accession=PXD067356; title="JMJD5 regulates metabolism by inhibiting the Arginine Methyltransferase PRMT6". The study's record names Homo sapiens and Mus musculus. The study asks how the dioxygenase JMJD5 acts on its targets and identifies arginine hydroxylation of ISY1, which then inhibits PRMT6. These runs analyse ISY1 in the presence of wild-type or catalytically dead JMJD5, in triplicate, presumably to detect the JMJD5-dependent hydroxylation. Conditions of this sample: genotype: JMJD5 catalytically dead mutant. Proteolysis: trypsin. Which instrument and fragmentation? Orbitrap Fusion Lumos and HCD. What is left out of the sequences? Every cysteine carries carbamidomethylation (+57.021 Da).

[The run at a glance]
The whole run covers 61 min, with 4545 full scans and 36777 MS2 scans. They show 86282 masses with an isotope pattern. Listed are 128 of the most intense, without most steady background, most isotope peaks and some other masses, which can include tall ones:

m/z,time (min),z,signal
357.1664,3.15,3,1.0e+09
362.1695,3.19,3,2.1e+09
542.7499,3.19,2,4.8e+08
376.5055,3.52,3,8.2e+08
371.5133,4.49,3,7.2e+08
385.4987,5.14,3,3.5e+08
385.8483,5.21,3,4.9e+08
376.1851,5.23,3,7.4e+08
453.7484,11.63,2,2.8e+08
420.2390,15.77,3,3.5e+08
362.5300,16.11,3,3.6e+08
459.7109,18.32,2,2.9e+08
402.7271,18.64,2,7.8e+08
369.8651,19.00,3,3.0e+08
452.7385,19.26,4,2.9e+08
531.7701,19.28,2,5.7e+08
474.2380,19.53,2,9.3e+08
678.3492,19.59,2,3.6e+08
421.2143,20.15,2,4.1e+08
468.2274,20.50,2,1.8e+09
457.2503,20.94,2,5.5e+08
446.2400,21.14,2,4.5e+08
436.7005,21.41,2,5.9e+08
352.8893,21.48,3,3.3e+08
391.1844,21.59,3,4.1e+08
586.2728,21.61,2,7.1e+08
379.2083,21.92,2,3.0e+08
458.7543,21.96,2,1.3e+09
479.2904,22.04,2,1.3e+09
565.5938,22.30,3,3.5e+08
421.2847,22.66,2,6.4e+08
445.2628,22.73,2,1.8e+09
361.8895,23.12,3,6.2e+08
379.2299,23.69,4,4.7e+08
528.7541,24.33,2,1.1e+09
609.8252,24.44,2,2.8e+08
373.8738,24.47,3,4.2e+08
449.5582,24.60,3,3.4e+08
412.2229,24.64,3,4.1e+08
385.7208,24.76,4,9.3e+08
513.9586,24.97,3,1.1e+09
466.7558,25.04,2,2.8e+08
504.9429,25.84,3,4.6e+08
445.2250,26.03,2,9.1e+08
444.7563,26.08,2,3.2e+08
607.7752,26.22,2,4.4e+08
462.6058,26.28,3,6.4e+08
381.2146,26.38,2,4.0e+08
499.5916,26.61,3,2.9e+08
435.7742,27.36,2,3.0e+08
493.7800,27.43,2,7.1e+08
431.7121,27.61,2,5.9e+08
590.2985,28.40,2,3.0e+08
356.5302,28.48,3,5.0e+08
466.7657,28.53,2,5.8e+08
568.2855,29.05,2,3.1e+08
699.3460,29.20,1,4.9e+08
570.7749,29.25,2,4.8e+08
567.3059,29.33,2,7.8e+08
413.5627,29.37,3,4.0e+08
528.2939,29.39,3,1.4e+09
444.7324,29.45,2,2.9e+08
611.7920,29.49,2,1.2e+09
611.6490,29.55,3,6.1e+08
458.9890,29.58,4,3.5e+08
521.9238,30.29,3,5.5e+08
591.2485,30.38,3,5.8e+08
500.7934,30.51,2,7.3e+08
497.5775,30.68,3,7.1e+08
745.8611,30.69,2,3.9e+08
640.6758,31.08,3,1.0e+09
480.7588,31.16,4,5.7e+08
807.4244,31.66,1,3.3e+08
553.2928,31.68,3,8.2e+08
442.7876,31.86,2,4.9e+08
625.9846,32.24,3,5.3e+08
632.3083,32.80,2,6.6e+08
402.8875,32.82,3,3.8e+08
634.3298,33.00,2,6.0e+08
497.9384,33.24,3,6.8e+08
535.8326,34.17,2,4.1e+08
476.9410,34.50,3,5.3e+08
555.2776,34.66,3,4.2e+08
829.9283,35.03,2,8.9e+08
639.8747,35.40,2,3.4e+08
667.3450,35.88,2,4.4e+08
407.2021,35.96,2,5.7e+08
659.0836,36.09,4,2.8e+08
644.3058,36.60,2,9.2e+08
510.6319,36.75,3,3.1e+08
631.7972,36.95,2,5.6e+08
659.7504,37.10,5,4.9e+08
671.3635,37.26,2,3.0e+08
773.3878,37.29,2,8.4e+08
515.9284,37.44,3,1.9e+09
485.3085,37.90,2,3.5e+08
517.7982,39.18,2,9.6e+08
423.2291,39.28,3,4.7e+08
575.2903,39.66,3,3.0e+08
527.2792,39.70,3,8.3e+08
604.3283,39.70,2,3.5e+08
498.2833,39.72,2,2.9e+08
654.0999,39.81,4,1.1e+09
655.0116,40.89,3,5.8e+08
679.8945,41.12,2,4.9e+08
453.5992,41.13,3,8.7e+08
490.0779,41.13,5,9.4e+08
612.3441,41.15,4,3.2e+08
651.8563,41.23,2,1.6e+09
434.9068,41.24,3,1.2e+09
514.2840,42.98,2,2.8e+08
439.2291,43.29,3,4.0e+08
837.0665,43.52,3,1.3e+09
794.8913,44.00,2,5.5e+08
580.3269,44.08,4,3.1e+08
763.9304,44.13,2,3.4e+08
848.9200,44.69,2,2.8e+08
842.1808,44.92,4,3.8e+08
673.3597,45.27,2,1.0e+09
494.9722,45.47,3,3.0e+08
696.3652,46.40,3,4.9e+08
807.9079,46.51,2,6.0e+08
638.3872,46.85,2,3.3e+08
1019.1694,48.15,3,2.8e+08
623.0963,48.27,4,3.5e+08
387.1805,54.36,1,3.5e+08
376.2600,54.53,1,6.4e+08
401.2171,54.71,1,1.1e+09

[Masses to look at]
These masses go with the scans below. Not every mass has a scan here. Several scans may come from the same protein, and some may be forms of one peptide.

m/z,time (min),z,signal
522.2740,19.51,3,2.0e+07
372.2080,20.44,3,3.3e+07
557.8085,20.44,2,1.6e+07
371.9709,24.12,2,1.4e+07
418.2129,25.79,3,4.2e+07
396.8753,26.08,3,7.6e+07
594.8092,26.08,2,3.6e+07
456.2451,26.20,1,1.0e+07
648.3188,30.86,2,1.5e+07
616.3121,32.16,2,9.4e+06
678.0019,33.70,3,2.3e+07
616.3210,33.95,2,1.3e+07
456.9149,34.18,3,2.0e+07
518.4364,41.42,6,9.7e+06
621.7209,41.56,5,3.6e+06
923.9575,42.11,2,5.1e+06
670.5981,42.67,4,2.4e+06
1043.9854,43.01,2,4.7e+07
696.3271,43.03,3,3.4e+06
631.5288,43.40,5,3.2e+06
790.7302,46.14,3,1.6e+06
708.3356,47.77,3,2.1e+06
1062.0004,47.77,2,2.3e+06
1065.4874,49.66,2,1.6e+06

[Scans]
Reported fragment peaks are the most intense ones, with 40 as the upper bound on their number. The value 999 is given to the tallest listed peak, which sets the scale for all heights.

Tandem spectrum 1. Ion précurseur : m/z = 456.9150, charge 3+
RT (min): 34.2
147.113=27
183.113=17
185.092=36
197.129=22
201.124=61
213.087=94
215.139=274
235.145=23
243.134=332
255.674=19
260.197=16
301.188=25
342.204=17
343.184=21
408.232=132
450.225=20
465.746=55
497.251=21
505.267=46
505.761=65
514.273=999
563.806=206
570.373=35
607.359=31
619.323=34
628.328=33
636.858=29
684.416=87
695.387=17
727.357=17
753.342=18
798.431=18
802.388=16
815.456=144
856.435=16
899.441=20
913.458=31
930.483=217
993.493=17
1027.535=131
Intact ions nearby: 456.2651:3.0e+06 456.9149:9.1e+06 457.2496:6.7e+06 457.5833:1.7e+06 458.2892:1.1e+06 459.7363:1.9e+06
What it could be:
1. LEVPDMNIRGPK	99%
Identified fragments:
y1+	147.113
int. PD-CO	185.092
int. VP	197.129
int. PD	213.087
a2+	215.139
b2+	243.134
y3+	301.188
b3+	342.204
y9+++	343.184
y7++	408.232
y8++	465.746
y9-H2O++	505.267
y9-NH3++	505.761
y9++	514.273
y10++	563.806
y5+	570.373
y11-H2O++	619.323
y11++	628.328
y6+	684.416
int. PDMNIR	727.357
y7-NH3+	798.431
y7+	815.456
y8-NH3+	913.458
y8+	930.483
y9+	1027.535

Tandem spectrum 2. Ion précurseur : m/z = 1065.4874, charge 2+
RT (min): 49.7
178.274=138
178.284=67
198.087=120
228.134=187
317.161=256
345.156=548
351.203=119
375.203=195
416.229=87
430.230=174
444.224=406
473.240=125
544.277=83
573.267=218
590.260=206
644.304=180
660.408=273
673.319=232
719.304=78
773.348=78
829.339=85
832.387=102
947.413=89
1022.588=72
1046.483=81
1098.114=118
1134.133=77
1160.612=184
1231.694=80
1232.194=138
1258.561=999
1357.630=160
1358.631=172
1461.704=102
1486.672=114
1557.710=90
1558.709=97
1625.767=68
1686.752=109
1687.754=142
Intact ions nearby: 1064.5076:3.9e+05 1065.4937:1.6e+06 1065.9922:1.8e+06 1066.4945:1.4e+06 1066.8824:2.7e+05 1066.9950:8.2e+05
What it could be:
1. [Carbamyl]-GPFVEAEVPDVDLECPDAK	90%
Identified fragments:
b2+	198.087
a3+	317.161
b3+	345.156
a4+	416.229
y4+	430.230
b4+	444.224
int. PFVE	473.240
int. PFVEA	544.277
b5+	573.267
y5+	590.260
b6+	644.304
int. PFVEAE	673.319
y6+	719.304
b7+	773.348
y7+	832.387
y8+	947.413
y9+	1046.483
y11+	1258.561
y12+	1357.630
y12+ isotope	1358.631
y13+	1486.672
y14+	1557.710
y14+ isotope	1558.709
y15+	1686.752
y15+ isotope	1687.754

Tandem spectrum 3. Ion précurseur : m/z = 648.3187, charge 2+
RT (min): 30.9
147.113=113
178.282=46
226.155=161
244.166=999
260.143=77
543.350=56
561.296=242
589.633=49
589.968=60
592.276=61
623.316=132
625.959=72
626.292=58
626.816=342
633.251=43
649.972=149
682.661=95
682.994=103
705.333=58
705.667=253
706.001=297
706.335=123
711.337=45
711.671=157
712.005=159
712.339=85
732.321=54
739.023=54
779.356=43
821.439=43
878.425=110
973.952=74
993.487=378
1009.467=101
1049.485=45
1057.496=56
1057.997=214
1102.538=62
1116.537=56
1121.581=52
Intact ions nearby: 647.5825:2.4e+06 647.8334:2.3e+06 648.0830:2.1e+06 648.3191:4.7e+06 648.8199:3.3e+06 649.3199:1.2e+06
What it could be:
1. [Carbamyl]-MKGDYDVTVPK	85%
Identified fragments:
y1+	147.113
y2-H2O+	226.155
y2+	244.166
y5+	543.350
y10++	561.296
y7+	821.439
y9+	993.487
y10+	1121.581

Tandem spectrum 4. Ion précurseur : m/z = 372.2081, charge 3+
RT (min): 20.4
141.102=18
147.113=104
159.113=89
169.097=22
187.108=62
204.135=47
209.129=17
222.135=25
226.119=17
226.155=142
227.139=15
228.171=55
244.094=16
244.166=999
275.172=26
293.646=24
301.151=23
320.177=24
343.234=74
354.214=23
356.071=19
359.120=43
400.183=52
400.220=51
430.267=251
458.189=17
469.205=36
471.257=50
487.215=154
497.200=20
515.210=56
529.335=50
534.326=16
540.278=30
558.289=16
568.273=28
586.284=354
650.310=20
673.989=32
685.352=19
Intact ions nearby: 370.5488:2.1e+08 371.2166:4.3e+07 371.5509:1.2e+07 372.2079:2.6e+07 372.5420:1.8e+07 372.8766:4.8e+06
What it could be:
1. VKGDADVSVPK	99%
Identified fragments:
y1+	147.113
int. VS-CO	159.113
int. VS-H2O	169.097
int. VS	187.108
y2-H2O+	226.155
y2-NH3+	227.139
b2+	228.171
int. GDA	244.094
y2+	244.166
b6++	293.646
int. KGD	301.151
y3+	343.234
int. GDAD	359.120
b4+	400.220
y4+	430.267
b5+	471.257
y5+	529.335
a6+	558.289
b6-H2O+	568.273
b6+	586.284
b7+	685.352

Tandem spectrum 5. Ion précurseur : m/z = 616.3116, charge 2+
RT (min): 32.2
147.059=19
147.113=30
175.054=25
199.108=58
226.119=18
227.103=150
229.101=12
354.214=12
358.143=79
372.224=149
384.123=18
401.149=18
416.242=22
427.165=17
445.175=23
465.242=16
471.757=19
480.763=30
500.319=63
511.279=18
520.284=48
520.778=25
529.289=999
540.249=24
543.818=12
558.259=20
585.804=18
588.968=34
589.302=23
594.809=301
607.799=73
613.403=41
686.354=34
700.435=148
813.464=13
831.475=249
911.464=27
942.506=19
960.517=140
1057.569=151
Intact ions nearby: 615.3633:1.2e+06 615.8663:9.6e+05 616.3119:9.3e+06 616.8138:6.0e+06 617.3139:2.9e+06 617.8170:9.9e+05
What it could be:
1. [Carbamyl]-MPEMSIKPQK	90%
Identified fragments:
a1+	147.059
y1+	147.113
b1+	175.054
int. PE-CO	199.108
int. PQ	226.119
int. PE	227.103
y3-H2O+	354.214
int. PEM	358.143
y3+	372.224
b3+	401.149
y7++	416.242
int. PEMS	445.175
y8-H2O++	471.757
y8++	480.763
y4+	500.319
y9-H2O++	520.284
y9-NH3++	520.778
y9++	529.289
int. PEMSI	558.259
precursor-NH3++	607.799
y5+	613.403
int. PEMSIK	686.354
y6+	700.435
y7-H2O+	813.464
y7+	831.475
y8-H2O+	942.506
y8+	960.517
y9+	1057.569

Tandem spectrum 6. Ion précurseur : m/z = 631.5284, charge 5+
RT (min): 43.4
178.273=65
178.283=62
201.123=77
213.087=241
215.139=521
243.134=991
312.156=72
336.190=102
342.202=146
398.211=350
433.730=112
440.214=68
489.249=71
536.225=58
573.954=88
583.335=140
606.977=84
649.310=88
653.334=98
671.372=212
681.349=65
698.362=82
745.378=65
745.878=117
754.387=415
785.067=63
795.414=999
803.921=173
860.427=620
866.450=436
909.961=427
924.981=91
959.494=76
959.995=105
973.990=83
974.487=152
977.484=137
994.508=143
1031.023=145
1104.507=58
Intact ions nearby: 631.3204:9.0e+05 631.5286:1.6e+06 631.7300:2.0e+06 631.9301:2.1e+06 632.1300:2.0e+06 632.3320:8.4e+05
What it could be:
1. LEVPDMNIRGPKVDVNAPDVQAPDWHLK	90%
Identified fragments:
int. PD	213.087
a2+	215.139
b2+	243.134
int. VPD	312.156
b3+	342.202
y6++	398.211
y7++	433.730
int. PDVQ	440.214
y8-NH3++	489.249
int. PDWH	536.225
y4+	583.335
int. PDWHL	649.310
y11++	653.334
y5+	698.362
y13++	745.878
y6+	795.414
y7+	866.450
b17++	924.981
y8-NH3+	977.484
y8+	994.508
b19++	1031.023

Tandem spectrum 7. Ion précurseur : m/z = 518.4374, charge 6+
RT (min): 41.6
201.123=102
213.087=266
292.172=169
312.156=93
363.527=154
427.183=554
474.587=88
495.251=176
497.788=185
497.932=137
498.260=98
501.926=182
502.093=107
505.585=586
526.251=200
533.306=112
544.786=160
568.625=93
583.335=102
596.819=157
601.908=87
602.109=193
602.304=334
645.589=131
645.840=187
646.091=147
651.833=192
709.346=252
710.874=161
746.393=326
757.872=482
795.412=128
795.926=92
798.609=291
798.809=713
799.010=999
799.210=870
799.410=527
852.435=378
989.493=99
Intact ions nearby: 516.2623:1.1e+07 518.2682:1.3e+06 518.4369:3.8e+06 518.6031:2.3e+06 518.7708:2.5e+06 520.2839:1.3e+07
What it could be:
1. VPDVDIRGPKVDIDAPDVDVHGPDWHLK selected as M+1	90%
Identified fragments:
y4++	292.172
b3+	312.156
y9+++	363.527
int. PDVD	427.183
y8++	495.251
y13+++	505.585
b5+	526.251
y9++	544.786
y4+	583.335
y10++	602.304
y11++	651.833
y12++	709.346
y13++	757.872
y6+	795.412
b15++	795.926
y7+	852.435
y8+	989.493

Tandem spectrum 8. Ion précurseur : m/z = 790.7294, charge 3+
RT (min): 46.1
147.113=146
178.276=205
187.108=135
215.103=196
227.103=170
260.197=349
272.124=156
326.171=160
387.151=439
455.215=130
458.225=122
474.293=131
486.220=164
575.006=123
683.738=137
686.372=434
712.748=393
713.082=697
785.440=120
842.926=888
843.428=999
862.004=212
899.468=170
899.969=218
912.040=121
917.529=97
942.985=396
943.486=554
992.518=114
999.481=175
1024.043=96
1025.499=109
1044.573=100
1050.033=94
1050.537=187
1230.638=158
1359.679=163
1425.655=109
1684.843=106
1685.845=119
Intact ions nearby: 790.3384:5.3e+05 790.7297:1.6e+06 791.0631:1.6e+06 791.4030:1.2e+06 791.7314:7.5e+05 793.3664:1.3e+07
What it could be:
1. GDVDVSLPEVEGEMKVPDVDIK	99%
Identified fragments:
y1+	147.113
int. VS	187.108
int. DV	215.103
int. PE	227.103
y2+	260.197
b3+	272.124
int. PEV	326.171
b4+	387.151
int. PEVE	455.215
a5+	458.225
y4+	474.293
b5+	486.220
y6+	686.372
y7+	785.440
y15++	842.926
y15++ isotope	843.428
y16++	899.468
y16++ isotope	899.969
y17++	942.985
y17++ isotope	943.486
y18++	992.518
y9+	1044.573
y19++	1050.033
y19++ isotope	1050.537
y11+	1230.638
y12+	1359.679

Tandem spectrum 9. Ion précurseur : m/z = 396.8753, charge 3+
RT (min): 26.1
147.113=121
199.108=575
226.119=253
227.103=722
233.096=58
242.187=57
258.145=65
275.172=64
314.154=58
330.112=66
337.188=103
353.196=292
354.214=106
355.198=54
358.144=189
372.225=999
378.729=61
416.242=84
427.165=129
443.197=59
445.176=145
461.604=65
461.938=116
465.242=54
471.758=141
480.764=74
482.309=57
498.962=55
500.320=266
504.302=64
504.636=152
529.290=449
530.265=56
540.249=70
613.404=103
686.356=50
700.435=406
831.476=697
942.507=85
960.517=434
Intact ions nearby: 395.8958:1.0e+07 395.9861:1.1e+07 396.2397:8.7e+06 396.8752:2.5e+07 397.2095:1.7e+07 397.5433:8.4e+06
Compared with scan 5, the neutral mass is about 43.00 Da lighter. Shared peaks include that scan's y4+, y5+, y6+, y7+, y7++, y8+, y8++ and y9++. Shifted by that mass: that scan's b3+ to 358.144.
What it could be:
1. MPEMSIKPQK	99%
Identified fragments:
y1+	147.113
int. PE-CO	199.108
int. PQ	226.119
int. PE	227.103
int. IK	242.187
y2-NH3+	258.145
y2+	275.172
y9+++	353.196
y3-H2O+	354.214
y3-NH3+	355.198
b3+	358.144
y3+	372.225
y7++	416.242
int. PEMS	445.176
y8-H2O++	471.758
y8++	480.764
y4-H2O+	482.309
y4+	500.320
y9++	529.290
y5+	613.404
int. PEMSIK	686.356
y6+	700.435
y7+	831.476
y8-H2O+	942.507
y8+	960.517

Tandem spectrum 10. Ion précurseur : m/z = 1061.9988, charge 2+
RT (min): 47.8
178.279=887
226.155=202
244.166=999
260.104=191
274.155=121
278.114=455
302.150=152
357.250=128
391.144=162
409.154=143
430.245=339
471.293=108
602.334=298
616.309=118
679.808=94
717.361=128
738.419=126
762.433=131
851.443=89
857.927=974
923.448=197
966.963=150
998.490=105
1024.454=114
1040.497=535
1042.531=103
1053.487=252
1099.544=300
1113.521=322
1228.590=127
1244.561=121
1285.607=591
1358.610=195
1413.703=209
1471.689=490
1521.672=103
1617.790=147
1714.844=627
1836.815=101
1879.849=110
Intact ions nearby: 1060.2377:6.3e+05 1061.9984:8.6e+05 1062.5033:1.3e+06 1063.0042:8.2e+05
What it could be:
1. [Carbamyl]-FSMPGFKGEGPEVDMNLPK	85%
Identified fragments:
y2-H2O+	226.155
y2+	244.166
b2-H2O+	260.104
b2+	278.114
int. PGF	302.150
y3+	357.250
b3-H2O+	391.144
b3+	409.154
int. PGFK	430.245
y4+	471.293
y5+	602.334
int. PGFKGE	616.309
y6+	717.361
y16++	857.927
y17++	923.448
y18++	966.963
b9+	1024.454
y9+	1042.531
precursor-NH3++	1053.487
y10+	1099.544
y11+	1228.590
y12+	1285.607
y13+	1413.703
b14+	1521.672
y15+	1617.790
y16+	1714.844
b17+	1879.849

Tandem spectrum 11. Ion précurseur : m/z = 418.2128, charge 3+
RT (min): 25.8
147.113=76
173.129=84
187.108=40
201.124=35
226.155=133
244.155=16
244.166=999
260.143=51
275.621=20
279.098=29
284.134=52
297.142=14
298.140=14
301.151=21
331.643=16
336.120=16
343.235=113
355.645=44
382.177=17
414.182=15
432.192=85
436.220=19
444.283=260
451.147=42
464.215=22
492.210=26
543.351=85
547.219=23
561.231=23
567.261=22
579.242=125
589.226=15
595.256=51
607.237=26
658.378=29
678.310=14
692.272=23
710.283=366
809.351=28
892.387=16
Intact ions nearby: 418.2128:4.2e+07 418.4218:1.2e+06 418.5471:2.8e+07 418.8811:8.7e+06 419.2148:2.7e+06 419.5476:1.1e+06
Compared with scan 3, the neutral mass is about 43.01 Da lighter. The peaks in common include scan 3's y1+, y2+ and y5+.
What it could be:
1. MKGDYDVTVPK	99%
Identified fragments:
y1+	147.113
int. VT-CO	173.129
int. VT	201.124
y2-H2O+	226.155
y2+	244.166
b2+	260.143
int. DY	279.098
int. KGD	301.151
int. GDY	336.120
y3+	343.235
b6++	355.645
b4-H2O+	414.182
b4+	432.192
y4+	444.283
int. GDYD	451.147
int. KGDY	464.215
y5+	543.351
a5+	567.261
b5+	595.256
y6+	658.378
b6-H2O+	692.272
b6+	710.283
b7+	809.351
b8-H2O+	892.387

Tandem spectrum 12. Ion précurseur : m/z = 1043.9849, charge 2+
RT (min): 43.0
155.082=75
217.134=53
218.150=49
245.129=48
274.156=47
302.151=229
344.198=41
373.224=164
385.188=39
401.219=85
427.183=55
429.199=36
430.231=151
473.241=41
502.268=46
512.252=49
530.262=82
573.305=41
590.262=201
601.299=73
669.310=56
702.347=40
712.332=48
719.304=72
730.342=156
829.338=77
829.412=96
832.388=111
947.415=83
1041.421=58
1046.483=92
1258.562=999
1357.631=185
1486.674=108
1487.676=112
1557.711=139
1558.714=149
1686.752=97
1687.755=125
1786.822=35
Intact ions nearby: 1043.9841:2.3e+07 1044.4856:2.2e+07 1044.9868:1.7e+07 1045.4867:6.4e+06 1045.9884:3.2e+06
Compared with scan 2, this peptide measures about 43.01 Da lighter. Recurring here: that scan's y7+, y8+, y9+, y11+, y12+, y13+, y14+ and y15+. Moved by the same mass: that scan's b2+ to 155.082, b3+ to 302.151, b4+ to 401.219, b5+ to 530.262, b6+ to 601.299.
What it could be:
1. GPFVEAEVPDVDLECPDAK	99%
Identified fragments:
b2+	155.082
int. PF-CO	217.134
y2+	218.150
int. PF	245.129
a3+	274.156
b3+	302.151
int. PFV	344.198
a4+	373.224
b4+	401.219
int. PDVD	427.183
int. VEAE	429.199
y4+	430.231
int. PFVE	473.241
a5+	502.268
b5-H2O+	512.252
b5+	530.262
a6+	573.305
y5+	590.262
b6+	601.299
int. PDVDLE	669.310
a7+	702.347
b7-H2O+	712.332
y6+	719.304
b7+	730.342
b8+	829.412
y7+	832.388
y8+	947.415
y9+	1046.483
y11+	1258.562
y12+	1357.631
y13+	1486.674
y13+ isotope	1487.676
y14+	1557.711
y14+ isotope	1558.714
y15+	1686.752
y15+ isotope	1687.755

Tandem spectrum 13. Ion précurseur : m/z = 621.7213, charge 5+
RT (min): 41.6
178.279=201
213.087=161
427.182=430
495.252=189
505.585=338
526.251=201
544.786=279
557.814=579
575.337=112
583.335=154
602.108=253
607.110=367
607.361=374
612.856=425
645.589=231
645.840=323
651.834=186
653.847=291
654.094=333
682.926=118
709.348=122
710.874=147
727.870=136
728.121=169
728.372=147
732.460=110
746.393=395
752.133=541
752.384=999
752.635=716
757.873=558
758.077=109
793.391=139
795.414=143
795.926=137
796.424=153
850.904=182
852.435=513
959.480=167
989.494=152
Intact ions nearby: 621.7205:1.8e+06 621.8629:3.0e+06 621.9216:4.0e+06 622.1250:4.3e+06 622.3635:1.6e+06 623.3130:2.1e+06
What it could be:
1. VPDVDIRGPKVDIDAPDVDVHGPDWHLK	90%
Identified fragments:
int. PDVD	427.182
y8++	495.252
y13+++	505.585
b5+	526.251
y9++	544.786
y4+	583.335
y11++	651.834
y12++	709.348
y13++	757.873
y14++	793.391
y6+	795.414
b15++	795.926
b15++ isotope	796.424
y15++	850.904
y7+	852.435
y8+	989.494

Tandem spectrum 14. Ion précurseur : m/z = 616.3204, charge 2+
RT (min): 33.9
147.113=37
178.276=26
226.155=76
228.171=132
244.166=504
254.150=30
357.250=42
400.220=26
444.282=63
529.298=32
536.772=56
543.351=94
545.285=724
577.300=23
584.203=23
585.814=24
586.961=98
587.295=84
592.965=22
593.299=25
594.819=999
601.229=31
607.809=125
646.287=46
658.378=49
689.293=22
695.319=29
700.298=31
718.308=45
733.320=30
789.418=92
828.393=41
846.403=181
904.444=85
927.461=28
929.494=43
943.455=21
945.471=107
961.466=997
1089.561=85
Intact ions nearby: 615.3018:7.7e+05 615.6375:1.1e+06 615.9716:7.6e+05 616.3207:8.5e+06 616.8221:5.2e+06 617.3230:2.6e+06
What it could be:
1. [Carbamyl]-VKGDMDVSLPK	85%
Identified fragments:
y1+	147.113
y2-H2O+	226.155
y2+	244.166
b2-NH3+	254.150
y3+	357.250
y4+	444.282
y10-NH3++	536.772
y5+	543.351
y10++	545.285
precursor-NH3++	607.809
y6+	658.378
b6+	689.293
y7+	789.418
y8+	904.444
y9-H2O+	943.455
y9+	961.466
y10+	1089.561

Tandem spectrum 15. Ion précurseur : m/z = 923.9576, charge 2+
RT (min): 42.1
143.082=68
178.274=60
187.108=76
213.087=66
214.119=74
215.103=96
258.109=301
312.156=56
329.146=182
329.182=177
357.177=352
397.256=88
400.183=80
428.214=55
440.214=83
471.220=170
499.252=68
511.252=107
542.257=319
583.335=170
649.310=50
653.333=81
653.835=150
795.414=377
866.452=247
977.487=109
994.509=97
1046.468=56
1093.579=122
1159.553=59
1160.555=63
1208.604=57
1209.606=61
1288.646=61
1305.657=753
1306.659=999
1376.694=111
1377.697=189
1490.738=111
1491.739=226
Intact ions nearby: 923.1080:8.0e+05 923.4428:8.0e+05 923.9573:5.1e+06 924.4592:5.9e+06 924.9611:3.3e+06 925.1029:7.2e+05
Against scan 6, this peptide measures about 1306.70 Da lighter. The peaks in common include that scan's y4+, y6+, y7+, y8+ and y11++.
What it could be:
1. [Carbamyl]-VDVNAPDVQAPDWHLK	90%
Identified fragments:
b1+	143.082
int. DV-CO	187.108
int. PD	213.087
int. VN	214.119
int. DV	215.103
b2+	258.109
int. PDV	312.156
int. DVN	329.146
a3+	329.182
b3+	357.177
y3+	397.256
int. DVNA	400.183
int. PDVQ	440.214
b4+	471.220
int. PDVQA	511.252
b5+	542.257
y4+	583.335
int. PDWHL	649.310
y11++	653.333
y6+	795.414
y7+	866.452
y8-NH3+	977.487
y8+	994.509
y9+	1093.579
y10+	1208.604
y10+ isotope	1209.606
y11+	1305.657
y11+ isotope	1306.659
y12+	1376.694
y13+	1490.738

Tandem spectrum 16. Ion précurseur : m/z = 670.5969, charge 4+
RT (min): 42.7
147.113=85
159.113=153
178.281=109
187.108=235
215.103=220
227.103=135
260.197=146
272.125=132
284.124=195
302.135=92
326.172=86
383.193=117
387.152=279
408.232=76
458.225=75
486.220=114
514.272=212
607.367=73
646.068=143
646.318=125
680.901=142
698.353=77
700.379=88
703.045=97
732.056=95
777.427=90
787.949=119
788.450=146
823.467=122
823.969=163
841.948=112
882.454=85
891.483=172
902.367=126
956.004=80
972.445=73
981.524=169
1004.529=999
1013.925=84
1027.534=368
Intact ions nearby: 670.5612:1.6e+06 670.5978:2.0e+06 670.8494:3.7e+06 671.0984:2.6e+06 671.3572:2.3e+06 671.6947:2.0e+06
Relative to scan 1, this peptide measures about 1310.64 Da heavier. Recurring here: scan 1's y1+, y7++, y9+ and y9++.
What it could be:
1. GDVDVSVPEVEGKLEVPDMNIRGPK	99%
Identified fragments:
y1+	147.113
int. VS-CO	159.113
int. VS	187.108
int. DV	215.103
int. PE	227.103
b3+	272.125
int. DVS-H2O	284.124
int. DVS	302.135
int. VPE	326.172
b4+	387.152
y7++	408.232
a5+	458.225
b5+	486.220
y9++	514.272
y19+++	703.045
y20+++	732.056
y14++	777.427
y15++	841.948
y16++	891.483
y17++	956.004
y18++	1004.529
y9+	1027.534

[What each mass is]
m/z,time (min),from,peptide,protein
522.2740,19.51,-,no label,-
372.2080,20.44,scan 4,VKGDADVSVPK,AHNAK
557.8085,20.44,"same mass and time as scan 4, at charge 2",VKGDADVSVPK,AHNAK
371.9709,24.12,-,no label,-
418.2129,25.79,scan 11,MKGDYDVTVPK,AHNAK
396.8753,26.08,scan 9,MPEMSIKPQK,AHNAK
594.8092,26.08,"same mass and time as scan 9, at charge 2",MPEMSIKPQK,AHNAK
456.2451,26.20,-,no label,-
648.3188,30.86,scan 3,[Carbamyl]-MKGDYDVTVPK,AHNAK
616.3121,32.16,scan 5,[Carbamyl]-MPEMSIKPQK,AHNAK
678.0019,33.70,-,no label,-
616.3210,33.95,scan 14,[Carbamyl]-VKGDMDVSLPK,AHNAK
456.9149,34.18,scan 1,LEVPDMNIRGPK,AHNAK
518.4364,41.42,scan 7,VPDVDIRGPKVDIDAPDVDVHGPDWHLK selected as M+1,AHNAK
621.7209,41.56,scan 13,VPDVDIRGPKVDIDAPDVDVHGPDWHLK,AHNAK
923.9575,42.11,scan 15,[Carbamyl]-VDVNAPDVQAPDWHLK,AHNAK
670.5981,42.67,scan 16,GDVDVSVPEVEGKLEVPDMNIRGPK,AHNAK
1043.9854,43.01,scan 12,GPFVEAEVPDVDLECPDAK,AHNAK
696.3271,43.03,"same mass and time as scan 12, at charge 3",GPFVEAEVPDVDLECPDAK,AHNAK
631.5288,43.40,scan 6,LEVPDMNIRGPKVDVNAPDVQAPDWHLK,AHNAK
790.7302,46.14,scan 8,GDVDVSLPEVEGEMKVPDVDIK,AHNAK
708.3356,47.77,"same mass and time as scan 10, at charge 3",[Carbamyl]-FSMPGFKGEGPEVDMNLPK,AHNAK
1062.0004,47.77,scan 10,[Carbamyl]-FSMPGFKGEGPEVDMNLPK,AHNAK
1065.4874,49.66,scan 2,[Carbamyl]-GPFVEAEVPDVDLECPDAK,AHNAK

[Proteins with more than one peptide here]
- Scans 1, 2, 3, 4, 5, 6, 7, 8, 9, 10, 11, 12, 13, 14, 15 and 16: 12 peptides of Neuroblast differentiation-associated protein AHNAK (AHNAK, Q09666). These scans cover residues 1339-1360, 1441-1450, 1465-1475, 1518-1536, 1819-1837, 1869-1879, 2215-2242, 2469-2509 and 3105-3115 of its 5890 residues.